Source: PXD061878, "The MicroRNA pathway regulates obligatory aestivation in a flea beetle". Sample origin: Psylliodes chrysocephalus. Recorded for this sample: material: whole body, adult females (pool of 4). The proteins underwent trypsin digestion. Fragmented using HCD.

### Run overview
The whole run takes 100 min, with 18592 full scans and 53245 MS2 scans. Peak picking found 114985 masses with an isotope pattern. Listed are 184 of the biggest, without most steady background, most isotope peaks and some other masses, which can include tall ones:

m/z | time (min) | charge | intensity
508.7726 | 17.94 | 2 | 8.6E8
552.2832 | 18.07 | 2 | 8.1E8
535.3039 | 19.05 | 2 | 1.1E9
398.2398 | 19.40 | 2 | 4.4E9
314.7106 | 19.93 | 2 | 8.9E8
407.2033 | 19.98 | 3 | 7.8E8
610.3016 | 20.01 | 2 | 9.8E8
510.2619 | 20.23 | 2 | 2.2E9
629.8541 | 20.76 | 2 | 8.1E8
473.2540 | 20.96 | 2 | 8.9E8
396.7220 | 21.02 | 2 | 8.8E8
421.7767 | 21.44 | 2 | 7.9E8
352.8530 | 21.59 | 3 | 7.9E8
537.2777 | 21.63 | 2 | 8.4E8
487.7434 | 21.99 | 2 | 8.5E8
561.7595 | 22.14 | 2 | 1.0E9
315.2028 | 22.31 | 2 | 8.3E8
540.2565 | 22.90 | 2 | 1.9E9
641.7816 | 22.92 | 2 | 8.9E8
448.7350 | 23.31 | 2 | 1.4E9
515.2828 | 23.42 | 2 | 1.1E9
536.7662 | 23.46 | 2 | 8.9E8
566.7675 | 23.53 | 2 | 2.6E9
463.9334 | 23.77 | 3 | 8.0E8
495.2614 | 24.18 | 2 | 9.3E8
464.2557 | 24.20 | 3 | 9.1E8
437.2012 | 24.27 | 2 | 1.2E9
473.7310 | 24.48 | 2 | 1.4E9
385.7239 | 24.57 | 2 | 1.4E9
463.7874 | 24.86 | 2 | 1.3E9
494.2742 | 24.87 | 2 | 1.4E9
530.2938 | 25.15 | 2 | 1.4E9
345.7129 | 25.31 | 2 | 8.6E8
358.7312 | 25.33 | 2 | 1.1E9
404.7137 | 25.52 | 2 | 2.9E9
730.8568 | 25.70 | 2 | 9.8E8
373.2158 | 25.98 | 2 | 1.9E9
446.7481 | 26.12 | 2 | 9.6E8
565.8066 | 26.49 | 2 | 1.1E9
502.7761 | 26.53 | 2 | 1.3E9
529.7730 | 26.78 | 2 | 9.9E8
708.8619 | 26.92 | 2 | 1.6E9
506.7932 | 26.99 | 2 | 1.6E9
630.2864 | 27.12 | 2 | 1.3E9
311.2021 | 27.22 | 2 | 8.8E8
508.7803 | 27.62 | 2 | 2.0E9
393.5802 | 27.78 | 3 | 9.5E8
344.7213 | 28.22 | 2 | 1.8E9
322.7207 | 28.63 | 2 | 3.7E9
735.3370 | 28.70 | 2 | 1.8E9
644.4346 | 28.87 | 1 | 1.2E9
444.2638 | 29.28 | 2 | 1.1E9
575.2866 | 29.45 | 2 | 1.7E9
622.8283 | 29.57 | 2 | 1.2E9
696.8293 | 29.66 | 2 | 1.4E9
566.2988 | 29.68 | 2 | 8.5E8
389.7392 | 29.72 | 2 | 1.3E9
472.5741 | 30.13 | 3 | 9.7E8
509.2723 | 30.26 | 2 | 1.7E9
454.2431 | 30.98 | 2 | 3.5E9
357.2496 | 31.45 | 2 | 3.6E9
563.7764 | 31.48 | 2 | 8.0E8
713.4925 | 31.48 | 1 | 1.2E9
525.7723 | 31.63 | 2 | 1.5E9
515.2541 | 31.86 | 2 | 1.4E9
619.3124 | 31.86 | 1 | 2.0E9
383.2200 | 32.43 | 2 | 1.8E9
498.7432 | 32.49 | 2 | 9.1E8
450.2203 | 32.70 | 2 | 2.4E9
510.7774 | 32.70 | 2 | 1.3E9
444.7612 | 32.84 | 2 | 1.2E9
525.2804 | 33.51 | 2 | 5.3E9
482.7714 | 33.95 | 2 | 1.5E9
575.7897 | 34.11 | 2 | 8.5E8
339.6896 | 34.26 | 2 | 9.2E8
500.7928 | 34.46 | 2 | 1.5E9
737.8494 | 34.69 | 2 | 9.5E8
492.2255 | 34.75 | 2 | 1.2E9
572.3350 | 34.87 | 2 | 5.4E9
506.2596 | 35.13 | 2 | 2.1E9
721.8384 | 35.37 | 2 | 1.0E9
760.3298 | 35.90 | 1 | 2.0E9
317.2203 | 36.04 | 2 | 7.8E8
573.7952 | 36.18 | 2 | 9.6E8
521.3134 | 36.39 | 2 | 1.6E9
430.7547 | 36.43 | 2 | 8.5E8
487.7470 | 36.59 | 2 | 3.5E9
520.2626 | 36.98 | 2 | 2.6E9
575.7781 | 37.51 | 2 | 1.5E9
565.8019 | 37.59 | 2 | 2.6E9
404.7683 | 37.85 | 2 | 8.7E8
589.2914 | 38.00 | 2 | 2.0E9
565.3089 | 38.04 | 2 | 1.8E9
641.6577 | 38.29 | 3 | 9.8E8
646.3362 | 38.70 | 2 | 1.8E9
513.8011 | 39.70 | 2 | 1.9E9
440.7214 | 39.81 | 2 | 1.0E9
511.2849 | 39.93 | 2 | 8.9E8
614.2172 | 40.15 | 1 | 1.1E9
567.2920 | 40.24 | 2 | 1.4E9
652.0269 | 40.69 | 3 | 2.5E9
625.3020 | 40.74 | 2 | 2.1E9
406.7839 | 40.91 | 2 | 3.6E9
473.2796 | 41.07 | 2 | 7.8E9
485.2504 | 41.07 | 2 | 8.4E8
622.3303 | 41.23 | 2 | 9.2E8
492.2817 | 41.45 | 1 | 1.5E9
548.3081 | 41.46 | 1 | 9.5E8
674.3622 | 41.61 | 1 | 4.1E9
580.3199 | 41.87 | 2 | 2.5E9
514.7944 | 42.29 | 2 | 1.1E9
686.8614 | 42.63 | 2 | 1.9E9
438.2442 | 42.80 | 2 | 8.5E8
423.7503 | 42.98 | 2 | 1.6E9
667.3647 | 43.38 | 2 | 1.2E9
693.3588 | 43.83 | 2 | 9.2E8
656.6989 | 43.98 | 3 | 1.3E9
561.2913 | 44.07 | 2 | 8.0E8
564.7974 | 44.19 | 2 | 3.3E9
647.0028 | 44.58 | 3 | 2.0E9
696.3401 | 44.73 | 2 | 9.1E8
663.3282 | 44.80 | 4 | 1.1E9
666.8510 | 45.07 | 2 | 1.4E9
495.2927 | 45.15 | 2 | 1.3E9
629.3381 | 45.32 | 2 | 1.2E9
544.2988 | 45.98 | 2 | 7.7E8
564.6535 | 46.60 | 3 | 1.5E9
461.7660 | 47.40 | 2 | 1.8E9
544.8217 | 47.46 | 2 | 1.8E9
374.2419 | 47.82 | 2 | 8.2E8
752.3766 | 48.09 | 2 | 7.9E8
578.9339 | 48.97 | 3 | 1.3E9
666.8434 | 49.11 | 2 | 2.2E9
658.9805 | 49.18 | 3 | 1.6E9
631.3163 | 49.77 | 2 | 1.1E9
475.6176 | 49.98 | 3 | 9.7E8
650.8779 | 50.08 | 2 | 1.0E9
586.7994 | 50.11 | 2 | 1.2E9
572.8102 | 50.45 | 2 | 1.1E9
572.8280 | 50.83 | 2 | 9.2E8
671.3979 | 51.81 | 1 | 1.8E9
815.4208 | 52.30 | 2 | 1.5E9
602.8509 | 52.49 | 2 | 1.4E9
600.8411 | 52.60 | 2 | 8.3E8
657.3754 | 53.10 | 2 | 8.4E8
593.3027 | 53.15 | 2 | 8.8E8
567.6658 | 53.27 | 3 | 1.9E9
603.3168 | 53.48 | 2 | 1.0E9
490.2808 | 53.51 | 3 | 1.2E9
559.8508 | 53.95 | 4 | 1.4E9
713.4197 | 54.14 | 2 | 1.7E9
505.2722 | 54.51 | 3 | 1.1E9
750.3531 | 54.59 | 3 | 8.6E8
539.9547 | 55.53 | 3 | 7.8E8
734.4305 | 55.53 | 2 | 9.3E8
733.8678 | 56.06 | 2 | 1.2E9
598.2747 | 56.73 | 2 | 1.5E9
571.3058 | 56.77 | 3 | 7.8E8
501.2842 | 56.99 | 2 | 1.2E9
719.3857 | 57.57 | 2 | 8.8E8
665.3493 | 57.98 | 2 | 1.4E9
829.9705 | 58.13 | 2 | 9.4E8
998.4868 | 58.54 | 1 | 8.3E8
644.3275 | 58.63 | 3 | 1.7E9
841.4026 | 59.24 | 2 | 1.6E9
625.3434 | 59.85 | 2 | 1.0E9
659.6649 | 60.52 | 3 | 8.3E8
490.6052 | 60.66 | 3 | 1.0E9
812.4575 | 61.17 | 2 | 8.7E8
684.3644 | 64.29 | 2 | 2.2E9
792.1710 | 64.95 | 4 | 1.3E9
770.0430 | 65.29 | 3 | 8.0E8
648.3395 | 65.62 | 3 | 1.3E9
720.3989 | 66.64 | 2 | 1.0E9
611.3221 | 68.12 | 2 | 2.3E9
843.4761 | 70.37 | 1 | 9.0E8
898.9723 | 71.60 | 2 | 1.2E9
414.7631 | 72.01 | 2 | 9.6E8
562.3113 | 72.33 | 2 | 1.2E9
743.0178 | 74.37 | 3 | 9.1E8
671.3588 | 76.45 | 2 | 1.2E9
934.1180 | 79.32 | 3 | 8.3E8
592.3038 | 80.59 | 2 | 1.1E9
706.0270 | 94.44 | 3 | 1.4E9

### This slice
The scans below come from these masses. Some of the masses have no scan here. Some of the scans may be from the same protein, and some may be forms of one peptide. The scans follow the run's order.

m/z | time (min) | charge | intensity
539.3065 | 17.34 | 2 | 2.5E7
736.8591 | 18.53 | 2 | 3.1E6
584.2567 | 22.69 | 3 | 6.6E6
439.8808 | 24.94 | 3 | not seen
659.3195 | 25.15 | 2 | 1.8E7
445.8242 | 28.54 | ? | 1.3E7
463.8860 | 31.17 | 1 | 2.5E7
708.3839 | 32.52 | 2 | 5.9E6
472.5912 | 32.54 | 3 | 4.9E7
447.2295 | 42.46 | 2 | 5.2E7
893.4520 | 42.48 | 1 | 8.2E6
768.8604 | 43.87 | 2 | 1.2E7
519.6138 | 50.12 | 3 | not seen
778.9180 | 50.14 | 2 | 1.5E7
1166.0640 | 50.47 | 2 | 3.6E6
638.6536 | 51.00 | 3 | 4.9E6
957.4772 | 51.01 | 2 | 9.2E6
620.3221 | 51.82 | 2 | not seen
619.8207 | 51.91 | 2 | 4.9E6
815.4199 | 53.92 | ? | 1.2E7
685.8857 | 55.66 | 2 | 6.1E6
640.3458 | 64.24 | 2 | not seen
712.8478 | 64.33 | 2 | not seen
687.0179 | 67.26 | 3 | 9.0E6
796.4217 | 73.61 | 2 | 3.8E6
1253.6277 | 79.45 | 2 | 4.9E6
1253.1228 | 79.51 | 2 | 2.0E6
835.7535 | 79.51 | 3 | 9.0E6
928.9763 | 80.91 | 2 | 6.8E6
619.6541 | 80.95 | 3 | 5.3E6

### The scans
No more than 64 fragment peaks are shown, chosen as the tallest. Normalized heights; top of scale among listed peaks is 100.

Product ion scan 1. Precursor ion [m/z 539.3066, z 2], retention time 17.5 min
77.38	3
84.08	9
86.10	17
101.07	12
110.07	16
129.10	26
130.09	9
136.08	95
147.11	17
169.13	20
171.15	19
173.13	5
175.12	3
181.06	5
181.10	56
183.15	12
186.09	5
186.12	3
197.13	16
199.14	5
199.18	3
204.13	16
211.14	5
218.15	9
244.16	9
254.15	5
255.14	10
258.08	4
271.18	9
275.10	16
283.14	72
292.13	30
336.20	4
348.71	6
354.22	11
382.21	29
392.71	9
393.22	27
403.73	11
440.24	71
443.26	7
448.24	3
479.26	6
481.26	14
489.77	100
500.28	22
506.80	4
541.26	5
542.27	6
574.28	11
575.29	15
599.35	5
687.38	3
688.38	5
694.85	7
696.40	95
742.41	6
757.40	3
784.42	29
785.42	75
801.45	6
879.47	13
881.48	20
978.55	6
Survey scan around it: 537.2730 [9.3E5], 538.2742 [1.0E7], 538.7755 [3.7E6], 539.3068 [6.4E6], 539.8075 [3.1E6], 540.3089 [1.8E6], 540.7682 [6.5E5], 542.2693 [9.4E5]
Rank 1: VPGQPVGPGAAK - 0.99
From: NADH dehydrogenase [ubiquinone] flavoprotein 3, mitochondrial (PSYICH_LOCUS12474, A0A9P0D7W5)
Matched peaks: 84.08 (Imm-K-NH3) | 101.07 (Imm-Q) | 129.10 (y_1-H2O) | 130.09 (y_1-NH3) | 147.11 (y_1) | 169.13 (a_2) | 197.13 (b_2) | 218.15 (y_2) | 254.15 (b_3) | 271.18 (y_3-H2O) | 283.14 (internal PGQ) | 348.71 (y_8++) | 354.22 (a_4) | 382.21 (b_4) | 443.26 (y_5) | 479.26 (b_5) | 481.26 (y_11-NH3++) | 489.77 (y_11++) | 500.28 (y_6) | 599.35 (y_7) | 696.40 (y_8) | 881.48 (y_10) | 978.55 (y_11)

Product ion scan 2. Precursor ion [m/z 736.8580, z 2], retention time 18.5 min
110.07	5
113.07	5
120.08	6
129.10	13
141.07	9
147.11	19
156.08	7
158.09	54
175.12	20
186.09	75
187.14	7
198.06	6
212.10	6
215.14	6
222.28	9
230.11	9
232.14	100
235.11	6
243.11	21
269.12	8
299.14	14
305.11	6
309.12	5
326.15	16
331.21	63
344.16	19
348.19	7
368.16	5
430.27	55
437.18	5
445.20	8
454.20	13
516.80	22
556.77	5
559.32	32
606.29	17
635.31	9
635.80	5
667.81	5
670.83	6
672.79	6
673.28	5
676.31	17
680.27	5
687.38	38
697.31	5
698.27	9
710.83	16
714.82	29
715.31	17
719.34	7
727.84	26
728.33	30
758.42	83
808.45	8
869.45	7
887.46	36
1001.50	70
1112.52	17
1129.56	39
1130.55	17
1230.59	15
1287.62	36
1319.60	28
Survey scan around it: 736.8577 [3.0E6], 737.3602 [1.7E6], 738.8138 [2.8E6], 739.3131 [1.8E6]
Rank 1: NAGTQNEAQEVVGR - 0.99
From: Uncharacterized protein (PSYICH_LOCUS3620, A0A9P0GAH5)
Matched peaks: 158.09 (a_2) | 175.12 (y_1) | 186.09 (b_2) | 212.10 (internal TQ-H2O) | 230.11 (internal TQ) | 232.14 (y_2) | 243.11 (b_3) | 326.15 (b_4-H2O) | 331.21 (y_3) | 344.16 (b_4) | 430.27 (y_4) | 454.20 (b_5-H2O) | 556.77 (y_10-NH3++) | 559.32 (y_5) | 635.31 (y_12-H2O++) | 635.80 (y_12-NH3++) | 670.83 (y_13-H2O++) | 687.38 (y_6) | 698.27 (b_7-NH3) | 758.42 (y_7) | 869.45 (y_8-H2O) | 887.46 (y_8) | 1001.50 (y_9) | 1112.52 (y_10-NH3) | 1129.56 (y_10) | 1287.62 (y_12)

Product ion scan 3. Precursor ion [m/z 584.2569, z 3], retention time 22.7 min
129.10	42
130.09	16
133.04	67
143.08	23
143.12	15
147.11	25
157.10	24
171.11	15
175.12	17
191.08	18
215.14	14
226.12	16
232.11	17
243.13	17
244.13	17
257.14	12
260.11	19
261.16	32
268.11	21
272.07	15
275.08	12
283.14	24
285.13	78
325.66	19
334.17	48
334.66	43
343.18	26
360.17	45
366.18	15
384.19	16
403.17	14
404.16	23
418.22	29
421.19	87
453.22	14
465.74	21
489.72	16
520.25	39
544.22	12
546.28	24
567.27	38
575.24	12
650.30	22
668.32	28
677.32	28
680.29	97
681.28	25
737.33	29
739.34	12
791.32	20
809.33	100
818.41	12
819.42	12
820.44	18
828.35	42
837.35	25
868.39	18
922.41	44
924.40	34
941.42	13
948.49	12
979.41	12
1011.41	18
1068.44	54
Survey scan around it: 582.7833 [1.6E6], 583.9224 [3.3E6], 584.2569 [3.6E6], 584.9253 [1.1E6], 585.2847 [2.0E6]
Rank 1: no confident match

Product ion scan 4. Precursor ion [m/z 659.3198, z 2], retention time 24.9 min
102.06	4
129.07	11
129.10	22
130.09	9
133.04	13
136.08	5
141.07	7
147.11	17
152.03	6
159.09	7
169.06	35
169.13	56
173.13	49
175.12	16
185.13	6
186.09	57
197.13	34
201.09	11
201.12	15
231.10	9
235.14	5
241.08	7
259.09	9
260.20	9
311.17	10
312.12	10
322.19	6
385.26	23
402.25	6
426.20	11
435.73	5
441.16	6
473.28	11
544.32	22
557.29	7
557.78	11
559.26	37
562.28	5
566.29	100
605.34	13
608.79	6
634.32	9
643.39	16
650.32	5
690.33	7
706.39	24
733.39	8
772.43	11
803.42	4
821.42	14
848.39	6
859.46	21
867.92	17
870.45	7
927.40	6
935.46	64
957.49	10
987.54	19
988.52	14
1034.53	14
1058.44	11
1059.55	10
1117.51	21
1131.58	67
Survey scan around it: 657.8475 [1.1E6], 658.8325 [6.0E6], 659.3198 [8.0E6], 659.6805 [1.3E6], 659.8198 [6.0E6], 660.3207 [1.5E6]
Rank 1: TVC(cam)SHVENMLK - 0.99
From: Large ribosomal subunit protein uL6 (PSYICH_LOCUS4786, A0A9P0CHS1)
Matched peaks: 102.06 (Imm-E) | 129.10 (y_1-H2O) | 130.09 (y_1-NH3) | 133.04 (Imm-C(cam)) | 147.11 (y_1) | 173.13 (a_2) | 201.12 (b_2) | 260.20 (y_2) | 435.73 (y_7++) | 559.26 (y_9++) | 608.79 (y_10++) | 634.32 (y_5) | 650.32 (precursor-H2O++) | 733.39 (y_6) | 870.45 (y_7) | 927.40 (b_8) | 957.49 (y_8) | 1058.44 (b_9) | 1117.51 (y_9)
Probably mixed in: GQPVNDTGYPIR [z=2] - 175.12 (y_1) | 186.09 (b_2) | 385.26 (y_3) | 605.34 (y_5) | 706.39 (y_6) | 821.42 (y_7) | 935.46 (y_8) | 1034.53 (y_9) | 1131.58 (y_10)

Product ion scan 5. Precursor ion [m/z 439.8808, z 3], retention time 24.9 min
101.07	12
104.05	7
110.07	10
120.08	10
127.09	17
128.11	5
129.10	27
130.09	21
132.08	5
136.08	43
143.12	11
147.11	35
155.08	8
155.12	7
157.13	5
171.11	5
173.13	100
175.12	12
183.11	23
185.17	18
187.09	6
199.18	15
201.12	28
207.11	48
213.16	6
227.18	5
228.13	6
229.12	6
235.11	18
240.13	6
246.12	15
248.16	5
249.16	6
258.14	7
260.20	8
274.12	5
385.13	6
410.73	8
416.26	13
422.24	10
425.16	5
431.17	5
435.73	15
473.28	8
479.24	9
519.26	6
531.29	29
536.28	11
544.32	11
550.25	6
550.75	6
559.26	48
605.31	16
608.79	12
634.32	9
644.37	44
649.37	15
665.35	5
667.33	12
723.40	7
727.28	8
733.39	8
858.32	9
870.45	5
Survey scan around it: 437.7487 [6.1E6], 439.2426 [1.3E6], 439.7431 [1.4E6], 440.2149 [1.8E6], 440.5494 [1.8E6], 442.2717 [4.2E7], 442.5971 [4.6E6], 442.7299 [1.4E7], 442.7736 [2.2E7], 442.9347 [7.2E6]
The same neutral mass as scan 4, in a different charge state and at about the same time. Recurring here: scan 4's y_1, y_2, y_5, y_6, y_7, y_7++, y_9++ and y_10++.
Rank 1: TVC(cam)SHVENMLK - 0.99
From: Large ribosomal subunit protein uL6 (PSYICH_LOCUS4786, A0A9P0CHS1)
Matched peaks: 104.05 (Imm-M) | 110.07 (Imm-H) | 129.10 (y_1-H2O) | 130.09 (y_1-NH3) | 147.11 (y_1) | 173.13 (a_2) | 183.11 (b_2-H2O) | 201.12 (b_2) | 260.20 (y_2) | 385.13 (internal C(cam)SH) | 435.73 (y_7++) | 479.24 (y_8++) | 550.25 (y_9-H2O++) | 550.75 (y_9-NH3++) | 559.26 (y_9++) | 608.79 (y_10++) | 634.32 (y_5) | 733.39 (y_6) | 870.45 (y_7)

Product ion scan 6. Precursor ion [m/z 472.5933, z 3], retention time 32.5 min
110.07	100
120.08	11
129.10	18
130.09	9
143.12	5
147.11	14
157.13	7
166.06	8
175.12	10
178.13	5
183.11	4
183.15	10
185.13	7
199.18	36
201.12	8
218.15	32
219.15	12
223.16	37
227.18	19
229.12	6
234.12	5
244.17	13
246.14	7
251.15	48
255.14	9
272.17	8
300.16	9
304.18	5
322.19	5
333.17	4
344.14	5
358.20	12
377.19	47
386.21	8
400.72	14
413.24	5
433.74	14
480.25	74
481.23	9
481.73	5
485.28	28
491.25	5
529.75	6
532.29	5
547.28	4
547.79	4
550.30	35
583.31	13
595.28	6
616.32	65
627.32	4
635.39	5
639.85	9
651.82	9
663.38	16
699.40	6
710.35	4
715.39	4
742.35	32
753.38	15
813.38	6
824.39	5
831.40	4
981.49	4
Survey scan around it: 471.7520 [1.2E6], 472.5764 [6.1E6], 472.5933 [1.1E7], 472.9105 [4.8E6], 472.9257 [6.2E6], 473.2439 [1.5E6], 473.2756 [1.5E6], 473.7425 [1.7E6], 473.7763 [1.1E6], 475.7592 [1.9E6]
Rank 1: HLALDIHMVNPR - 0.99
From: Large ribosomal subunit protein uL6 (PSYICH_LOCUS4786, A0A9P0CHS1)
Matched peaks: 110.07 (Imm-H) | 157.13 (internal LA-CO) | 175.12 (y_1) | 185.13 (internal LA) | 201.12 (internal LD-CO) | 223.16 (a_2) | 229.12 (internal LD) | 251.15 (b_2) | 255.14 (y_2-NH3) | 272.17 (y_2) | 300.16 (y_5-NH3++) | 304.18 (b_3-H2O) | 322.19 (b_3) | 377.19 (y_6++) | 386.21 (y_3) | 400.72 (b_7++) | 413.24 (internal LALD) | 433.74 (y_7++) | 485.28 (y_4) | 491.25 (y_8++) | 532.29 (b_5-H2O) | 547.79 (y_9++) | 550.30 (b_5) | 583.31 (y_10++) | 616.32 (y_5) | 635.39 (a_6) | 639.85 (y_11++) | 663.38 (b_6) | 753.38 (y_6) | 981.49 (y_8)

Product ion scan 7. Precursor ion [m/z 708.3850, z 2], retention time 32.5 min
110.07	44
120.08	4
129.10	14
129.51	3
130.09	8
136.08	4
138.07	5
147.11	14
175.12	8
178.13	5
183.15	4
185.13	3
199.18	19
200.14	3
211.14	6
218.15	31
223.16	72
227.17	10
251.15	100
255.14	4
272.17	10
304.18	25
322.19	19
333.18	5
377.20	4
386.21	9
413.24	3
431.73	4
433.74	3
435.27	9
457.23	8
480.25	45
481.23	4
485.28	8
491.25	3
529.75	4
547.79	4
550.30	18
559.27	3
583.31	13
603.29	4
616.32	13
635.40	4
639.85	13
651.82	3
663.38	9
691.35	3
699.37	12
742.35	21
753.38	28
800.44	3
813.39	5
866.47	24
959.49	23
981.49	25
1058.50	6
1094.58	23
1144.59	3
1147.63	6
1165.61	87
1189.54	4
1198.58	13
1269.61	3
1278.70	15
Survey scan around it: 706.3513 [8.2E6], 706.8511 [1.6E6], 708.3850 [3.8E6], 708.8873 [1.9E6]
Same neutral mass as scan 6, at another charge and at about the same time. The peaks in common include scan 6's y_6, y_6++, y_7++, y_8, y_8++, y_9++, y_10++ and y_11++.
Rank 1: HLALDIHMVNPR - 0.99
From: Large ribosomal subunit protein uL6 (PSYICH_LOCUS4786, A0A9P0CHS1)
Matched peaks: 110.07 (Imm-H) | 175.12 (y_1) | 185.13 (internal LA) | 223.16 (a_2) | 251.15 (b_2) | 255.14 (y_2-NH3) | 272.17 (y_2) | 304.18 (b_3-H2O) | 322.19 (b_3) | 377.20 (y_6++) | 386.21 (y_3) | 413.24 (internal LALD) | 433.74 (y_7++) | 435.27 (b_4) | 485.28 (y_4) | 491.25 (y_8++) | 547.79 (y_9++) | 550.30 (b_5) | 583.31 (y_10++) | 616.32 (y_5) | 639.85 (y_11++) | 663.38 (b_6) | 699.37 (precursor-H2O++) | 753.38 (y_6) | 800.44 (b_7) | 866.47 (y_7) | 981.49 (y_8) | 1094.58 (y_9) | 1144.59 (b_10) | 1165.61 (y_10) | 1278.70 (y_11)
Probably mixed in: LLDDPRFPEDAK [z=2] - 147.11 (y_1) | 218.15 (y_2) | 227.17 (b_2) | 333.18 (y_3) | 457.23 (b_4) | 559.27 (y_5) | 959.49 (y_8) | 1198.58 (b_10) | 1269.61 (b_11)

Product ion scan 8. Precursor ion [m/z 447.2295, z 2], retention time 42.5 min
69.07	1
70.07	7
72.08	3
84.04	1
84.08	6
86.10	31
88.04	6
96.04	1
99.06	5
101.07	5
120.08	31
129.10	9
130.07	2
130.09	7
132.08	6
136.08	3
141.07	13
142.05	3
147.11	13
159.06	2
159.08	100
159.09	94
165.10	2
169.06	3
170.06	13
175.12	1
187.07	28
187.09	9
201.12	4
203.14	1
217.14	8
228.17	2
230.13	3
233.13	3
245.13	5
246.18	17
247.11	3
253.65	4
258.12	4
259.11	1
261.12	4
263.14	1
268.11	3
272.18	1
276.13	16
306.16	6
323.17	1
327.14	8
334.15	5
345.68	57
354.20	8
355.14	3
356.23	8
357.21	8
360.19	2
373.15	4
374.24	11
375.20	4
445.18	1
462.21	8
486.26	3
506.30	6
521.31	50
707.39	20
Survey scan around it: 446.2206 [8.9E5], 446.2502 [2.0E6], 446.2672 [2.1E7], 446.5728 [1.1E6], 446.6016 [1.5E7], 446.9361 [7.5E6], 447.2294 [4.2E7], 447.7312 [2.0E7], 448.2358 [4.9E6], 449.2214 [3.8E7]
Rank 1: DAWFQVK - 0.99
From: Delta(3,5)-Delta(2,4)-dienoyl-CoA isomerase, mitochondrial (PSYICH_LOCUS7650, A0A9P0GBH5)
Matched peaks: 72.08 (Imm-V) | 84.04 (Imm-Q-NH3) | 84.08 (Imm-K-NH3) | 88.04 (a_1) | 101.07 (Imm-Q) | 120.08 (Imm-F) | 129.10 (y_1-H2O) | 130.09 (y_1-NH3) | 147.11 (y_1) | 159.08 (a_2) | 159.09 (Imm-W) | 169.06 (b_2-H2O) | 187.07 (b_2) | 228.17 (y_2-H2O) | 230.13 (internal AW-CO) | 246.18 (y_2) | 258.12 (internal AW) | 276.13 (internal FQ) | 306.16 (internal WF-CO) | 334.15 (internal WF) | 345.68 (y_5-NH3++) | 354.20 (y_5++) | 355.14 (b_3-H2O) | 356.23 (y_3-H2O) | 357.21 (y_3-NH3) | 373.15 (b_3) | 374.24 (y_3) | 375.20 (internal FQV) | 462.21 (internal WFQ) | 521.31 (y_4) | 707.39 (y_5)

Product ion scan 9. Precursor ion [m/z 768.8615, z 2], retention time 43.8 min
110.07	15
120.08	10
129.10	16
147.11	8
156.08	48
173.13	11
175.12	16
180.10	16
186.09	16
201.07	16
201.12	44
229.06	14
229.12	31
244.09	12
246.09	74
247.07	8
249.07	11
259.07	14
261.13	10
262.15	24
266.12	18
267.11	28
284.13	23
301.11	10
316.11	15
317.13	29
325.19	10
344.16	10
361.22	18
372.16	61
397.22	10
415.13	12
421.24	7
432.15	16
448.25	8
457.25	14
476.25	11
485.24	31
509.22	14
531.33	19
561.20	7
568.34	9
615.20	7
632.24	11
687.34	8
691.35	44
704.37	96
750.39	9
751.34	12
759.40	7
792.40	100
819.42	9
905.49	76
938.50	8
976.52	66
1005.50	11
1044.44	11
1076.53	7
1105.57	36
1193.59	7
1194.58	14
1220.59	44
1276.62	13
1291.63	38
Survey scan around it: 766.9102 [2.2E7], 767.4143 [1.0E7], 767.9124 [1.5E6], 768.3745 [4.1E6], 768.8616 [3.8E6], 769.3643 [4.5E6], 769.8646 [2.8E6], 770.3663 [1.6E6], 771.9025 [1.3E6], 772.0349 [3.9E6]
Rank 1: MNADEALTC(cam)GLVSR - 0.99
From: Delta(3,5)-Delta(2,4)-dienoyl-CoA isomerase, mitochondrial (PSYICH_LOCUS7650, A0A9P0GBH5)
Matched peaks: 175.12 (y_1) | 186.09 (internal NA) | 229.06 (b_2-NH3) | 246.09 (b_2) | 262.15 (y_2) | 301.11 (internal NAD) | 316.11 (internal ADE) | 317.13 (b_3) | 361.22 (y_3) | 415.13 (b_4-NH3) | 432.15 (b_4) | 531.33 (y_5) | 561.20 (b_5) | 615.20 (b_6-NH3) | 632.24 (b_6) | 691.35 (y_6) | 792.40 (y_7) | 905.49 (y_8) | 976.52 (y_9) | 1105.57 (y_10) | 1220.59 (y_11) | 1291.63 (y_12)

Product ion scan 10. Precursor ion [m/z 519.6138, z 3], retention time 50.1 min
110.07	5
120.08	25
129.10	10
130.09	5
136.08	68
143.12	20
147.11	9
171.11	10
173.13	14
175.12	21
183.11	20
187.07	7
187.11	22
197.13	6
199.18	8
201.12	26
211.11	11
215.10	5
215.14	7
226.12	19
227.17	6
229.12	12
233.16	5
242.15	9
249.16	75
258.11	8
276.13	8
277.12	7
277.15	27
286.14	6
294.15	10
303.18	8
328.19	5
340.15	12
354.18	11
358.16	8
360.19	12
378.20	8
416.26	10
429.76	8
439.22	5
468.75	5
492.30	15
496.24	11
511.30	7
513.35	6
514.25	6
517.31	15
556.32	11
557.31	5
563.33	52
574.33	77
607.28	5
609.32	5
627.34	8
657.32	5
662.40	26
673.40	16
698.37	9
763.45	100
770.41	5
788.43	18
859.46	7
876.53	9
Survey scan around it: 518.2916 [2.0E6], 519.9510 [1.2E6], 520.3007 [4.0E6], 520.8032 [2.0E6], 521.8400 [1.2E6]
Rank 1: EVEVGLAADVGTLQR - 0.99
From: Delta(3,5)-Delta(2,4)-dienoyl-CoA isomerase, mitochondrial (PSYICH_LOCUS7650, A0A9P0GBH5)
Matched peaks: 175.12 (y_1) | 201.12 (a_2) | 211.11 (b_2-H2O) | 229.12 (b_2) | 242.15 (internal GLA) | 258.11 (internal AAD) | 303.18 (y_2) | 340.15 (b_3-H2O) | 358.16 (b_3) | 416.26 (y_3) | 439.22 (b_4-H2O) | 496.24 (b_5-H2O) | 514.25 (b_5) | 517.31 (y_4) | 556.32 (y_5-H2O) | 574.33 (y_5) | 609.32 (b_6-H2O) | 627.34 (b_6) | 673.40 (y_6) | 698.37 (b_7) | 770.41 (y_7-H2O) | 788.43 (y_7) | 859.46 (y_8)
Probably mixed in: YLTVAAVFR [z=2] - 277.15 (b_2) | 378.20 (b_3) | 563.33 (y_5) | 662.40 (y_6) | 763.45 (y_7) | 876.53 (y_8)

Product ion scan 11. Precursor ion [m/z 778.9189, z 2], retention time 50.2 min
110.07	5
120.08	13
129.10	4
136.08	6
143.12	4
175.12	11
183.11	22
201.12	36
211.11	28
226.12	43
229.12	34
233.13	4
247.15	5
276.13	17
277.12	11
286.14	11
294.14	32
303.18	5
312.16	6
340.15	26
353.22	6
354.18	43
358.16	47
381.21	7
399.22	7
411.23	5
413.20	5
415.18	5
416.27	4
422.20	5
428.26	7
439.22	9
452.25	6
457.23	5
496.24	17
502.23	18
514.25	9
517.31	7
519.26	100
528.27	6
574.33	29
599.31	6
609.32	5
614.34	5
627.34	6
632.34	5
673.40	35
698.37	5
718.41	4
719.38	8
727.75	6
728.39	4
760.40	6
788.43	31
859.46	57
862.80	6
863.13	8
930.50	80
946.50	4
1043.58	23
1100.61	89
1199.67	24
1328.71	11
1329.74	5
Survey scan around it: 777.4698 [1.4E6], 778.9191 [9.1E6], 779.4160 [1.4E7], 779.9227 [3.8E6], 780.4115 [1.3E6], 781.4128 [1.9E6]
Same neutral mass as scan 10, in a different charge state and at about the same time. Recurring here: scan 10's y_1, y_2, y_3, y_4, y_5, y_6, y_7 and y_8.
Rank 1: EVEVGLAADVGTLQR - 0.99
From: Delta(3,5)-Delta(2,4)-dienoyl-CoA isomerase, mitochondrial (PSYICH_LOCUS7650, A0A9P0GBH5)
Matched peaks: 175.12 (y_1) | 201.12 (a_2) | 211.11 (b_2-H2O) | 229.12 (b_2) | 286.14 (internal EVG) | 303.18 (y_2) | 340.15 (b_3-H2O) | 358.16 (b_3) | 399.22 (internal EVGL) | 416.27 (y_3) | 439.22 (b_4-H2O) | 457.23 (b_4) | 496.24 (b_5-H2O) | 514.25 (b_5) | 517.31 (y_4) | 574.33 (y_5) | 609.32 (b_6-H2O) | 627.34 (b_6) | 673.40 (y_6) | 698.37 (b_7) | 788.43 (y_7) | 859.46 (y_8) | 930.50 (y_9) | 1043.58 (y_10) | 1100.61 (y_11) | 1199.67 (y_12) | 1328.71 (y_13)

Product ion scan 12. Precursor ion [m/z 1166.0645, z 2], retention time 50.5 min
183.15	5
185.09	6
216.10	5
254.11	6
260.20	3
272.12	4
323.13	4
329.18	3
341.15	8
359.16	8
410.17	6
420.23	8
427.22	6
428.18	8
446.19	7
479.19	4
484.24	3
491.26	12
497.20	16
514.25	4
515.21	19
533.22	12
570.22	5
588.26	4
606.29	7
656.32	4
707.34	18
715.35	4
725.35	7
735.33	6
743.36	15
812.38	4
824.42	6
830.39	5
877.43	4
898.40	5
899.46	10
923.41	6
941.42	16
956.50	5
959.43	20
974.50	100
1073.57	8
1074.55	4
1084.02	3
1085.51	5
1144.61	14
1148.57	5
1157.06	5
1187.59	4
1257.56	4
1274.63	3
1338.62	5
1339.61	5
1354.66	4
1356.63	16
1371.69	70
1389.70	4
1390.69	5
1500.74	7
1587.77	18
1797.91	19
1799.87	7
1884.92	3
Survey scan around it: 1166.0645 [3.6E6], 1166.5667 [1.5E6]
Rank 1: SPSSSSPISEPSNVPGLTDAC(cam)LK selected as M+1 - 0.99
From: NADH dehydrogenase [ubiquinone] flavoprotein 3, mitochondrial (PSYICH_LOCUS12474, A0A9P0D7W5)
Matched peaks: 185.09 (b_2) | 254.11 (b_3-H2O) | 260.20 (y_2) | 272.12 (b_3) | 341.15 (b_4-H2O) | 359.16 (b_4) | 420.23 (y_3) | 427.22 (internal PISE) | 428.18 (b_5-H2O) | 446.19 (b_5) | 484.24 (internal PGLTD) | 491.26 (y_4) | 515.21 (b_6-H2O) | 533.22 (b_6) | 606.29 (y_5) | 707.34 (y_6) | 725.35 (b_8-H2O) | 743.36 (b_8) | 812.38 (b_9-H2O) | 830.39 (b_9) | 877.43 (y_8) | 899.46 (y_17++) | 941.42 (b_10-H2O) | 956.50 (y_9-H2O) | 959.43 (b_10) | 974.50 (y_9) | 1073.57 (y_10) | 1157.06 (precursor-NH3++) | 1187.59 (y_11) | 1257.56 (b_13) | 1274.63 (y_12) | 1338.62 (b_14-H2O) | 1339.61 (b_14-NH3) | 1354.66 (y_13-NH3) | 1356.63 (b_14) | 1371.69 (y_13) | 1500.74 (y_14) | 1587.77 (y_15) | 1797.91 (y_17) | 1884.92 (y_18)

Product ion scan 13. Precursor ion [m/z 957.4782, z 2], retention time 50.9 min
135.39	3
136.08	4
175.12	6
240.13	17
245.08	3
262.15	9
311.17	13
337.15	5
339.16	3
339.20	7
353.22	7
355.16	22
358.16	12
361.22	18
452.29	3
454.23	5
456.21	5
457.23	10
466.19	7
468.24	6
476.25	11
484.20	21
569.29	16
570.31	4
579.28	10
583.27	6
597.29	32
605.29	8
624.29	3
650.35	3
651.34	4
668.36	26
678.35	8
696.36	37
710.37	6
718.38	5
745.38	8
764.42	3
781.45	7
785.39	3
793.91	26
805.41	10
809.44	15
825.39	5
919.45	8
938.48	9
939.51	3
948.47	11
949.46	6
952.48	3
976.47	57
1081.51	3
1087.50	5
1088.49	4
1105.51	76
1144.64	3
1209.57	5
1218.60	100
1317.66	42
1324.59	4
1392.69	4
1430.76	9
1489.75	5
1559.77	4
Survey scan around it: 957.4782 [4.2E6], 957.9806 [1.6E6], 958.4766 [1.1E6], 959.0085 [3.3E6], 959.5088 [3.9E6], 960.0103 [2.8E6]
Rank 1: (pyro)-QKDELVIEGNSLEDVSR - 0.99
From: Large ribosomal subunit protein uL6 (PSYICH_LOCUS4786, A0A9P0CHS1)
Matched peaks: 175.12 (y_1) | 240.13 (b_2) | 245.08 (internal DE) | 262.15 (y_2) | 337.15 (b_3-H2O) | 355.16 (b_3) | 358.16 (internal DEL) | 361.22 (y_3) | 456.21 (a_4) | 457.23 (internal DELV) | 466.19 (b_4-H2O) | 476.25 (y_4) | 484.20 (b_4) | 569.29 (a_5) | 579.28 (b_5-H2O) | 597.29 (b_5) | 605.29 (y_5) | 668.36 (a_6) | 678.35 (b_6-H2O) | 696.36 (b_6) | 718.38 (y_6) | 781.45 (a_7) | 805.41 (y_7) | 809.44 (b_7) | 919.45 (y_8) | 938.48 (b_8) | 948.47 (precursor-H2O++) | 976.47 (y_9) | 1087.50 (y_10-H2O) | 1088.49 (y_10-NH3) | 1105.51 (y_10) | 1218.60 (y_11) | 1317.66 (y_12) | 1430.76 (y_13)

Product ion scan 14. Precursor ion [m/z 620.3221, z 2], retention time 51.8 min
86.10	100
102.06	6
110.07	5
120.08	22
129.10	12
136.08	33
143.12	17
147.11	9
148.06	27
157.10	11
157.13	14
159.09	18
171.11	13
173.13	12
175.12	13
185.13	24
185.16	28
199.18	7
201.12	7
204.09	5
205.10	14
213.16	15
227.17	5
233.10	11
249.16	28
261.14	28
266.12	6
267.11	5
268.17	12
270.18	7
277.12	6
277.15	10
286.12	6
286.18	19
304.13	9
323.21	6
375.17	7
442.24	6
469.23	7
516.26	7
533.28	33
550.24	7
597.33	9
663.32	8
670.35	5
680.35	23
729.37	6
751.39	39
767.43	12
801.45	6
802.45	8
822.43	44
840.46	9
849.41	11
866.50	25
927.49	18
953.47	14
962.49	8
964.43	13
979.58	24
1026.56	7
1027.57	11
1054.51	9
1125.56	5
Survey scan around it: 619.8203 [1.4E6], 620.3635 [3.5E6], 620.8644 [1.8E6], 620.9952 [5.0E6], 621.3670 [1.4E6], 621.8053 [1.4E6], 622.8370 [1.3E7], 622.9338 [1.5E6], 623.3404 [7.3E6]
Rank 1: LATMAAFPNFR selected as M+1 - 0.99
From: Mitochondrial Rho GTPase (PSYICH_LOCUS11895, A0A9P0D1Q0)
Matched peaks: 86.10 (Imm-L/I) | 120.08 (Imm-F) | 157.13 (a_2) | 175.12 (y_1) | 185.13 (b_2) | 205.10 (internal TM-CO) | 233.10 (internal TM) | 268.17 (b_3-H2O) | 286.12 (internal ATM-H2O) | 286.18 (b_3) | 304.13 (internal ATM) | 375.17 (internal ATMA) | 516.26 (y_4-NH3) | 533.28 (y_4) | 663.32 (y_5-NH3) | 680.35 (y_5) | 751.39 (y_6) | 822.43 (y_7) | 953.47 (y_8) | 1054.51 (y_9) | 1125.56 (y_10)

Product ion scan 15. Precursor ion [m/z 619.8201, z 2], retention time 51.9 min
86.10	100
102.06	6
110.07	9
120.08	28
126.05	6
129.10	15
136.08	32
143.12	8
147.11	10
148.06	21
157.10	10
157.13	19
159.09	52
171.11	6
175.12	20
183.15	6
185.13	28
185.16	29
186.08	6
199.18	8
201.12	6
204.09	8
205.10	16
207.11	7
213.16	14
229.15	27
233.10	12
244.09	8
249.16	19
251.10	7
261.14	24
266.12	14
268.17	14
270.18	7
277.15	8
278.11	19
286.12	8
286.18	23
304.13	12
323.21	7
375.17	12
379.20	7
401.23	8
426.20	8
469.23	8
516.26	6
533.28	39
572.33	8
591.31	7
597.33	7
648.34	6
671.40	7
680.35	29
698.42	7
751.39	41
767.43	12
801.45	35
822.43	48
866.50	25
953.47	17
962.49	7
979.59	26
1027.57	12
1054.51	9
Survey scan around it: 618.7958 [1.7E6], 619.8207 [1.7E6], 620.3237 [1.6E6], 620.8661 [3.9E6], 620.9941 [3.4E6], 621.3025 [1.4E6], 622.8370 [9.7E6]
Rank 1: LATMAAFPNFR - 0.99
From: Mitochondrial Rho GTPase (PSYICH_LOCUS11895, A0A9P0D1Q0)
Matched peaks: 86.10 (Imm-L/I) | 120.08 (Imm-F) | 157.13 (a_2) | 175.12 (y_1) | 185.13 (b_2) | 268.17 (b_3-H2O) | 286.12 (internal ATM-H2O) | 286.18 (b_3) | 304.13 (internal ATM) | 375.17 (internal ATMA) | 516.26 (y_4-NH3) | 533.28 (y_4) | 680.35 (y_5) | 751.39 (y_6) | 822.43 (y_7) | 953.47 (y_8) | 1054.51 (y_9)
Probably mixed in: IVGLKPEEILE [z=2] - 148.06 (y_1) | 213.16 (b_2) | 261.14 (y_2) | 270.18 (b_3) | 866.50 (b_8) | 979.59 (b_9) | 1027.57 (y_9)

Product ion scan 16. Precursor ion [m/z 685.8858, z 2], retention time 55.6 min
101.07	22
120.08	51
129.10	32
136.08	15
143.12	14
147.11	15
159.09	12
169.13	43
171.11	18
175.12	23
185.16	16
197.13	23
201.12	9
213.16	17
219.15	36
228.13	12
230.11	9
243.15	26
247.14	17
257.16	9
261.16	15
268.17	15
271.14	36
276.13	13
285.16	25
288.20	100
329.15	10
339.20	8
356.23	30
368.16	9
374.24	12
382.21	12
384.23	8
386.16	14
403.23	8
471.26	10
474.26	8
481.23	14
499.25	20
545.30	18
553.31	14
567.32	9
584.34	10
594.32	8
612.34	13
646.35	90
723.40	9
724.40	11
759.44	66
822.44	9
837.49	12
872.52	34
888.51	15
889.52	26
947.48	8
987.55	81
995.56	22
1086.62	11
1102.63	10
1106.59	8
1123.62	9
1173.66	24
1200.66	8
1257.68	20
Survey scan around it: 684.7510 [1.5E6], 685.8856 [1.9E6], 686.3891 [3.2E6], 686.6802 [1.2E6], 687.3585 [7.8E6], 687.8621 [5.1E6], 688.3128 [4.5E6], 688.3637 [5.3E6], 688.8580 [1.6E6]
Rank 1: IGGGVDLITAADIR - 0.99
From: Delta(3,5)-Delta(2,4)-dienoyl-CoA isomerase, mitochondrial (PSYICH_LOCUS7650, A0A9P0GBH5)
Matched peaks: 143.12 (a_2) | 171.11 (b_2) | 175.12 (y_1) | 228.13 (b_3) | 257.16 (a_4) | 271.14 (internal GGGV) | 285.16 (b_4) | 288.20 (y_2) | 329.15 (internal GGVD) | 356.23 (a_5) | 384.23 (b_5) | 403.23 (y_3) | 471.26 (a_6) | 499.25 (b_6) | 545.30 (y_5) | 584.34 (a_7) | 594.32 (b_7-H2O) | 612.34 (b_7) | 646.35 (y_6) | 759.44 (y_7) | 872.52 (y_8) | 987.55 (y_9) | 1086.62 (y_10) | 1200.66 (y_12) | 1257.68 (y_13)

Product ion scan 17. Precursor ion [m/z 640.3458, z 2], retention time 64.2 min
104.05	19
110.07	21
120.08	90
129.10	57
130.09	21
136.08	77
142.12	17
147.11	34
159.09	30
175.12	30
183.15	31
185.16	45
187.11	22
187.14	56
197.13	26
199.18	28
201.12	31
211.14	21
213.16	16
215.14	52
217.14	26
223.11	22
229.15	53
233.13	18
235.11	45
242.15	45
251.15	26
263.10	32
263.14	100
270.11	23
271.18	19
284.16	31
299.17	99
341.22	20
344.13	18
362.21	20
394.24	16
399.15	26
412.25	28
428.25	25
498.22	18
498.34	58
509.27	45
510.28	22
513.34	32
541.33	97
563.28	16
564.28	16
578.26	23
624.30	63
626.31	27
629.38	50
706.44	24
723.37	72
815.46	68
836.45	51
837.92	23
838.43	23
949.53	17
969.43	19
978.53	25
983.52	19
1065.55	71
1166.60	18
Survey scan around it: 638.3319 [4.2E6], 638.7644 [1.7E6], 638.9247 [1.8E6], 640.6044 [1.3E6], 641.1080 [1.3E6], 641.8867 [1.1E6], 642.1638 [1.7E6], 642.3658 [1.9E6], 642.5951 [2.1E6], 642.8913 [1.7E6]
Rank 1: ITSYWMPLIR - 0.99
From: Mitochondrial Rho GTPase (PSYICH_LOCUS11895, A0A9P0D1Q0)
Matched peaks: 104.05 (Imm-M) | 136.08 (Imm-Y) | 159.09 (Imm-W) | 175.12 (y_1) | 187.14 (a_2) | 197.13 (b_2-H2O) | 215.14 (b_2) | 271.18 (y_2-NH3) | 284.16 (b_3-H2O) | 498.34 (y_4) | 629.38 (y_5) | 815.46 (y_6) | 978.53 (y_7) | 1065.55 (y_8) | 1166.60 (y_9)

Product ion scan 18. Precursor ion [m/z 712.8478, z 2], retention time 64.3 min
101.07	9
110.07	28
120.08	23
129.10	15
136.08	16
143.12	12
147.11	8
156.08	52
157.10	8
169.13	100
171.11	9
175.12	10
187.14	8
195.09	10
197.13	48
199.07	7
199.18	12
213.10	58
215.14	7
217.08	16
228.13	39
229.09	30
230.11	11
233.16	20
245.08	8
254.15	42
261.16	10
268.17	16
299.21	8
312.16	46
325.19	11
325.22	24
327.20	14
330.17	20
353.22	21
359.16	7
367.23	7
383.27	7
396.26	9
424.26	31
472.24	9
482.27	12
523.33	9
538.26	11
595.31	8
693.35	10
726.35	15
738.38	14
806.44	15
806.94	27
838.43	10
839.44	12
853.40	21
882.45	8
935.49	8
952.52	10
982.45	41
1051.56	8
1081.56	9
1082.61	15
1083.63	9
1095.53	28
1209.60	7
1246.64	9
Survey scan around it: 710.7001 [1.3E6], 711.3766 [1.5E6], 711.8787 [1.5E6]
Rank 1: DTIIEDSISEFR - 0.99
From: Glycine N-methyltransferase (PSYICH_LOCUS432, A0A9P0CHV2)
Matched peaks: 120.08 (Imm-F) | 175.12 (y_1) | 199.07 (b_2-H2O) | 217.08 (b_2) | 312.16 (b_3-H2O) | 330.17 (b_3) | 538.26 (y_4) | 738.38 (y_6) | 853.40 (y_7) | 982.45 (y_8) | 1095.53 (y_9)

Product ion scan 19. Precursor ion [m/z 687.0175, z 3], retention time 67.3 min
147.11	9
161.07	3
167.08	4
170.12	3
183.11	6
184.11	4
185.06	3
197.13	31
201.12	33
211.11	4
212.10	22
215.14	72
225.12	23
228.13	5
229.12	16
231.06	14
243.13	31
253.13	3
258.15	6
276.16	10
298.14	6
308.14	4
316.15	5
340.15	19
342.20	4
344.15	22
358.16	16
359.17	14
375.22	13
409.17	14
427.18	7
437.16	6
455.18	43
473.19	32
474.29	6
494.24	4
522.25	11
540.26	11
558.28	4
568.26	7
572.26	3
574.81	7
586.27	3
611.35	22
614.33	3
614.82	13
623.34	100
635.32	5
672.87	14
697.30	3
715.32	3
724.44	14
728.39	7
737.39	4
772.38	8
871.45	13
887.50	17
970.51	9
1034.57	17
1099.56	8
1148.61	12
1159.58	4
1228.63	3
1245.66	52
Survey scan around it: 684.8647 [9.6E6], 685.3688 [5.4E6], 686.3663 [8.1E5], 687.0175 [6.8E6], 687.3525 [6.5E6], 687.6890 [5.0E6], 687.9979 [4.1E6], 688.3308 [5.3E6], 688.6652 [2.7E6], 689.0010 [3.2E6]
Rank 1: ELDDIEVPNFYIHVVEK - 0.99
From: Glycine N-methyltransferase (PSYICH_LOCUS432, A0A9P0CHV2)
Matched peaks: 147.11 (y_1) | 184.11 (internal PN-CO) | 197.13 (internal VP) | 201.12 (internal LD-CO) | 212.10 (internal PN) | 215.14 (a_2) | 225.12 (b_2-H2O) | 229.12 (internal LD) | 231.06 (internal DD) | 243.13 (b_2) | 258.15 (y_2-H2O) | 276.16 (y_2) | 340.15 (b_3-H2O) | 342.20 (internal IEV) | 344.15 (internal LDD) | 358.16 (b_3) | 359.17 (internal PNF) | 375.22 (y_3) | 455.18 (b_4-H2O) | 473.19 (b_4) | 474.29 (y_4) | 558.28 (a_5) | 568.26 (b_5-H2O) | 574.81 (y_9++) | 586.27 (b_5) | 611.35 (y_5) | 614.33 (y_10-H2O++) | 614.82 (y_10-NH3++) | 623.34 (y_10++) | 635.32 (internal PNFYI) | 672.87 (y_11++) | 697.30 (b_6-H2O) | 715.32 (b_6) | 724.44 (y_6) | 728.39 (y_12-H2O++) | 737.39 (y_12++) | 772.38 (internal PNFYIH) | 887.50 (y_7) | 1034.57 (y_8) | 1148.61 (y_9) | 1228.63 (y_10-NH3) | 1245.66 (y_10)

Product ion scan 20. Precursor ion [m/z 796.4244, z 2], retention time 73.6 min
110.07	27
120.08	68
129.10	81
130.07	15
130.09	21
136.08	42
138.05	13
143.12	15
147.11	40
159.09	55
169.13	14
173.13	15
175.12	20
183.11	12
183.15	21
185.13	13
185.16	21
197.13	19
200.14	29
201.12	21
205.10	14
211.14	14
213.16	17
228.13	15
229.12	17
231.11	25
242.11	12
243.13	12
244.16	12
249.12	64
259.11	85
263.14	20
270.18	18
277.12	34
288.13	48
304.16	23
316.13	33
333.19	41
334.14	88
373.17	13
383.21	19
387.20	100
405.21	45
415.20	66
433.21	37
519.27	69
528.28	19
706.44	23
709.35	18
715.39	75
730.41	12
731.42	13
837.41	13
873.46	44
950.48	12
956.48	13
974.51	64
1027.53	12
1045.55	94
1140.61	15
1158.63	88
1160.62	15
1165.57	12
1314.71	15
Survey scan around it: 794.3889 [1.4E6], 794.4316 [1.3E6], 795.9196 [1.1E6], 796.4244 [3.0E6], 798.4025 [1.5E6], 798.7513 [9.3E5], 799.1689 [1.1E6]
Rank 1: EFGVLATGTPVWWK selected as M+1 - 0.99
From: Mitochondrial Rho GTPase (PSYICH_LOCUS11895, A0A9P0D1Q0)
Matched peaks: 120.08 (Imm-F) | 129.10 (y_1-H2O) | 130.09 (y_1-NH3) | 147.11 (y_1) | 159.09 (Imm-W) | 169.13 (internal PV-CO) | 185.13 (internal LA) | 185.16 (internal VL-CO) | 197.13 (internal PV) | 205.10 (internal FG) | 213.16 (internal VL) | 249.12 (a_2) | 259.11 (b_2-H2O) | 270.18 (internal GVL) | 277.12 (b_2) | 304.16 (internal FGV) | 316.13 (b_3-H2O) | 333.19 (y_2) | 334.14 (b_3) | 373.17 (internal WW) | 383.21 (internal PVW) | 405.21 (a_4) | 415.20 (b_4-H2O) | 433.21 (b_4) | 519.27 (y_3) | 528.28 (b_5-H2O) | 715.39 (y_5) | 873.46 (y_7) | 974.51 (y_8) | 1027.53 (y_9-H2O) | 1045.55 (y_9) | 1158.63 (y_10)

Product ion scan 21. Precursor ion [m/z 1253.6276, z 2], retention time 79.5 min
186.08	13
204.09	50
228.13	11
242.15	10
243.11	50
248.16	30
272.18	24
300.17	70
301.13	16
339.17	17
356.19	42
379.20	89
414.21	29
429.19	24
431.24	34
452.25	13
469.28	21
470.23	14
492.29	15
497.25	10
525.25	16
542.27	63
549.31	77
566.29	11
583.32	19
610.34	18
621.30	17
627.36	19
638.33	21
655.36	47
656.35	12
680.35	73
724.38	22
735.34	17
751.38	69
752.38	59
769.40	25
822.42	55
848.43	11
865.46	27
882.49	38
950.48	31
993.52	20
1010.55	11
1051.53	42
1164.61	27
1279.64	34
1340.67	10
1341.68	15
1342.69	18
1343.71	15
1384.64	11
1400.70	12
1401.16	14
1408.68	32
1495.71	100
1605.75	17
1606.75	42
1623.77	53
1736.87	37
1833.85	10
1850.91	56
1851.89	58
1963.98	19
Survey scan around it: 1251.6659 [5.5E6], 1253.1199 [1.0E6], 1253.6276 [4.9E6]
Rank 1: LWNQLNLQSEDLTQAAMGIMTK selected as M+1 - 0.99
From: Delta(3,5)-Delta(2,4)-dienoyl-CoA isomerase, mitochondrial (PSYICH_LOCUS7650, A0A9P0GBH5)
Matched peaks: 228.13 (internal LN) | 242.15 (internal QL) | 243.11 (internal NQ) | 248.16 (y_2) | 272.18 (a_2) | 300.17 (b_2) | 301.13 (internal WN) | 356.19 (internal NQL) | 379.20 (y_3) | 414.21 (b_3) | 429.19 (internal WNQ) | 469.28 (internal QLNL) | 492.29 (y_4) | 525.25 (b_4-NH3) | 542.27 (b_4) | 549.31 (y_5) | 627.36 (a_5) | 638.33 (b_5-NH3) | 655.36 (b_5) | 680.35 (y_6) | 751.38 (y_7) | 752.38 (b_6-NH3) | 769.40 (b_6) | 822.42 (y_8) | 865.46 (b_7-NH3) | 882.49 (b_7) | 950.48 (y_9) | 993.52 (b_8-NH3) | 1051.53 (y_10) | 1164.61 (y_11) | 1279.64 (y_12) | 1408.68 (y_13) | 1495.71 (y_14) | 1605.75 (y_15-H2O) | 1606.75 (y_15-NH3) | 1623.77 (y_15) | 1736.87 (y_16) | 1850.91 (y_17) | 1963.98 (y_18)

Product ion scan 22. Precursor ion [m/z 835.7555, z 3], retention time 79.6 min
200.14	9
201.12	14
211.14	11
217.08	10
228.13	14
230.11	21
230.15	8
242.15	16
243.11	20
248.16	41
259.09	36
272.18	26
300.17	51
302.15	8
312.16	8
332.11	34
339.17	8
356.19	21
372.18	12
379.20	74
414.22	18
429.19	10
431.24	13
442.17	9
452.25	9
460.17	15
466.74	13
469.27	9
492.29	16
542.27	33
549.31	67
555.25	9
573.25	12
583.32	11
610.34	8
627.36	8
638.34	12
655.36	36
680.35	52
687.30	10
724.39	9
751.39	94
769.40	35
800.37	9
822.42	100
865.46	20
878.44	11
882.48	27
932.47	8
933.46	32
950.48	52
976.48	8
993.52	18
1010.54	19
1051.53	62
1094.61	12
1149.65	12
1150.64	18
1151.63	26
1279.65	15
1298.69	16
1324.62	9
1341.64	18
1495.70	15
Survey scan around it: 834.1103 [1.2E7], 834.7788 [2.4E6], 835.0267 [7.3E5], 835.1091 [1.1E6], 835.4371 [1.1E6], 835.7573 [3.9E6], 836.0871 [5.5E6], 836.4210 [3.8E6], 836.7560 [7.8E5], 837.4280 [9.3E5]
Rank 1: LWNQLNLQSEDLTQAAMGIMTK - 0.99
From: Delta(3,5)-Delta(2,4)-dienoyl-CoA isomerase, mitochondrial (PSYICH_LOCUS7650, A0A9P0GBH5)
Matched peaks: 200.14 (internal LN-CO) | 217.08 (internal SE) | 228.13 (internal LN) | 230.11 (internal TQ) | 230.15 (y_2-H2O) | 242.15 (internal QL) | 243.11 (internal NQ) | 248.16 (y_2) | 272.18 (a_2) | 300.17 (b_2) | 302.15 (internal MGI) | 332.11 (internal SED) | 379.20 (y_3) | 414.22 (b_3) | 429.19 (internal WNQ) | 460.17 (internal QSED) | 466.74 (y_9-H2O++) | 469.27 (internal QLNL) | 492.29 (y_4) | 542.27 (b_4) | 549.31 (y_5) | 627.36 (a_5) | 638.34 (b_5-NH3) | 655.36 (b_5) | 680.35 (y_6) | 751.39 (y_7) | 769.40 (b_6) | 822.42 (y_8) | 865.46 (b_7-NH3) | 882.48 (b_7) | 932.47 (y_9-H2O) | 933.46 (y_9-NH3) | 950.48 (y_9) | 993.52 (b_8-NH3) | 1010.54 (b_8) | 1051.53 (y_10) | 1279.65 (y_12) | 1324.62 (b_11-NH3) | 1341.64 (b_11) | 1495.70 (y_14)

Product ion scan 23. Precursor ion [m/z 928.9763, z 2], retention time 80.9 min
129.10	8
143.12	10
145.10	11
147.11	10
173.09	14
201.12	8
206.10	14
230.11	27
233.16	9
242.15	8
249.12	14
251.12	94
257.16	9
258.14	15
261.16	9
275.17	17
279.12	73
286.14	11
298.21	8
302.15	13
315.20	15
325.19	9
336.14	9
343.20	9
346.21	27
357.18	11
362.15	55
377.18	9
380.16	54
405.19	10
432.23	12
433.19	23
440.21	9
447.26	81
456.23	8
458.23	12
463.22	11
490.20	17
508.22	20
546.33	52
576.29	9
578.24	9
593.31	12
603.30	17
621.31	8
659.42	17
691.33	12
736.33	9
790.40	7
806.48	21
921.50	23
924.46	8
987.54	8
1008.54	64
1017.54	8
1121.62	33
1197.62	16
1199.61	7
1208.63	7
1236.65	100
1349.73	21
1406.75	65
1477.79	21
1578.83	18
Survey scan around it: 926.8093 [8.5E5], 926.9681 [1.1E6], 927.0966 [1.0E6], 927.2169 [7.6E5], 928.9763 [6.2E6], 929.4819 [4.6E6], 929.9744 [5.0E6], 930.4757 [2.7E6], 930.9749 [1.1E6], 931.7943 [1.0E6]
Rank 1: MFTAGIDLSDFIVTAQK - 0.99
From: Delta(3,5)-Delta(2,4)-dienoyl-CoA isomerase, mitochondrial (PSYICH_LOCUS7650, A0A9P0GBH5)
Matched peaks: 129.10 (y_1-H2O) | 145.10 (internal TA-CO) | 147.11 (y_1) | 173.09 (internal TA) | 201.12 (internal LS) | 230.11 (internal TAG) | 233.16 (internal FI-CO) | 242.15 (internal AGI) | 249.12 (internal FT) | 251.12 (a_2) | 257.16 (y_2-H2O) | 258.14 (y_2-NH3) | 261.16 (internal FI) | 275.17 (y_2) | 279.12 (b_2) | 286.14 (internal GID) | 343.20 (internal TAGI) | 346.21 (y_3) | 357.18 (internal AGID) | 362.15 (b_3-H2O) | 377.18 (internal FTAG) | 380.16 (b_3) | 433.19 (b_4-H2O) | 447.26 (y_4) | 463.22 (internal LSDF) | 508.22 (b_5) | 546.33 (y_5) | 593.31 (a_6) | 603.30 (b_6-H2O) | 621.31 (b_6) | 659.42 (y_6) | 736.33 (b_7) | 806.48 (y_7) | 921.50 (y_8) | 1008.54 (y_9) | 1121.62 (y_10) | 1236.65 (y_11) | 1349.73 (y_12) | 1406.75 (y_13) | 1477.79 (y_14) | 1578.83 (y_15)

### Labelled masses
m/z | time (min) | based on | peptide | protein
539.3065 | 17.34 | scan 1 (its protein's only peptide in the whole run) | VPGQPVGPGAAK | NADH dehydrogenase [ubiquinone] flavoprotein 3, mitochondrial (A0A9P0D7W5) (rests on one peptide)
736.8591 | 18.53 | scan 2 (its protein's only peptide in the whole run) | NAGTQNEAQEVVGR | Uncharacterized protein (A0A9P0GAH5) (rests on one peptide)
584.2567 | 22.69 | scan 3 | unknown | -
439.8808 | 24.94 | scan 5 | TVC(cam)SHVENMLK | Large ribosomal subunit protein uL6 (A0A9P0CHS1)
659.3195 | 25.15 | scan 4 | TVC(cam)SHVENMLK | Large ribosomal subunit protein uL6 (A0A9P0CHS1)
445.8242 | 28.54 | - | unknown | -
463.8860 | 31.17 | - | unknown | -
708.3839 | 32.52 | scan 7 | HLALDIHMVNPR | Large ribosomal subunit protein uL6 (A0A9P0CHS1)
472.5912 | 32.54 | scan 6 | HLALDIHMVNPR | Large ribosomal subunit protein uL6 (A0A9P0CHS1)
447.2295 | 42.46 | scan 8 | DAWFQVK | Delta(3,5)-Delta(2,4)-dienoyl-CoA isomerase, mitochondrial (A0A9P0GBH5)
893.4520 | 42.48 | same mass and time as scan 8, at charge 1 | DAWFQVK | Delta(3,5)-Delta(2,4)-dienoyl-CoA isomerase, mitochondrial (A0A9P0GBH5)
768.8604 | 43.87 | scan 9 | MNADEALTC(cam)GLVSR | Delta(3,5)-Delta(2,4)-dienoyl-CoA isomerase, mitochondrial (A0A9P0GBH5)
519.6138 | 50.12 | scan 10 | EVEVGLAADVGTLQR | Delta(3,5)-Delta(2,4)-dienoyl-CoA isomerase, mitochondrial (A0A9P0GBH5)
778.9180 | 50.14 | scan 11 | EVEVGLAADVGTLQR | Delta(3,5)-Delta(2,4)-dienoyl-CoA isomerase, mitochondrial (A0A9P0GBH5)
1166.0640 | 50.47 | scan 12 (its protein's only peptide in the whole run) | SPSSSSPISEPSNVPGLTDAC(cam)LK selected as M+1 | NADH dehydrogenase [ubiquinone] flavoprotein 3, mitochondrial (A0A9P0D7W5) (rests on one peptide)
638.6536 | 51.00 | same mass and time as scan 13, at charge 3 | (pyro)-QKDELVIEGNSLEDVSR | Large ribosomal subunit protein uL6 (A0A9P0CHS1)
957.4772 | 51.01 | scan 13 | (pyro)-QKDELVIEGNSLEDVSR | Large ribosomal subunit protein uL6 (A0A9P0CHS1)
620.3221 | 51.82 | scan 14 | LATMAAFPNFR selected as M+1 | Mitochondrial Rho GTPase (A0A9P0D1Q0)
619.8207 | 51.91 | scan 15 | LATMAAFPNFR | Mitochondrial Rho GTPase (A0A9P0D1Q0)
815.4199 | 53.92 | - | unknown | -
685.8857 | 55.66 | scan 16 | IGGGVDLITAADIR | Delta(3,5)-Delta(2,4)-dienoyl-CoA isomerase, mitochondrial (A0A9P0GBH5)
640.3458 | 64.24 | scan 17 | ITSYWMPLIR | Mitochondrial Rho GTPase (A0A9P0D1Q0)
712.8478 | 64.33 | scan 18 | DTIIEDSISEFR | Glycine N-methyltransferase (A0A9P0CHV2)
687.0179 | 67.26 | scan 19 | ELDDIEVPNFYIHVVEK | Glycine N-methyltransferase (A0A9P0CHV2)
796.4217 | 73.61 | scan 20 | EFGVLATGTPVWWK selected as M+1 | Mitochondrial Rho GTPase (A0A9P0D1Q0)
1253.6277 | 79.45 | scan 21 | LWNQLNLQSEDLTQAAMGIMTK selected as M+1 | Delta(3,5)-Delta(2,4)-dienoyl-CoA isomerase, mitochondrial (A0A9P0GBH5)
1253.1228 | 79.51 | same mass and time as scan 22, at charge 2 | LWNQLNLQSEDLTQAAMGIMTK | Delta(3,5)-Delta(2,4)-dienoyl-CoA isomerase, mitochondrial (A0A9P0GBH5)
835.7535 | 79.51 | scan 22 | LWNQLNLQSEDLTQAAMGIMTK | Delta(3,5)-Delta(2,4)-dienoyl-CoA isomerase, mitochondrial (A0A9P0GBH5)
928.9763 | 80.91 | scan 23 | MFTAGIDLSDFIVTAQK | Delta(3,5)-Delta(2,4)-dienoyl-CoA isomerase, mitochondrial (A0A9P0GBH5)
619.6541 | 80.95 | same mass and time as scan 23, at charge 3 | MFTAGIDLSDFIVTAQK | Delta(3,5)-Delta(2,4)-dienoyl-CoA isomerase, mitochondrial (A0A9P0GBH5)

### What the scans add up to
- Scans 1 and 12: 2 peptides of NADH dehydrogenase [ubiquinone] flavoprotein 3, mitochondrial (PSYICH_LOCUS12474, A0A9P0D7W5). These scans cover residues 59-93 of its 135 residues.
- Scans 4, 5, 6, 7 and 13: 3 peptides of Large ribosomal subunit protein uL6 (PSYICH_LOCUS4786, A0A9P0CHS1). These scans cover residues 40-51, 70-80 and 138-154 of its 188 residues.
- Scans 8, 9, 10, 11, 16, 21, 22 and 23: 6 peptides of Delta(3,5)-Delta(2,4)-dienoyl-CoA isomerase, mitochondrial (PSYICH_LOCUS7650, A0A9P0GBH5). These scans cover residues 45-61, 105-118, 123-144, 165-178 and 229-250 of its 259 residues.
- Scans 14, 15, 17 and 20: 3 peptides of Mitochondrial Rho GTPase (PSYICH_LOCUS11895, A0A9P0D1Q0). These scans cover residues 99-108 and 579-603 of its 629 residues.
- Scans 18 and 19: 2 peptides of Glycine N-methyltransferase (PSYICH_LOCUS432, A0A9P0CHV2). These scans cover residues 235-246 and 279-295 of its 300 residues.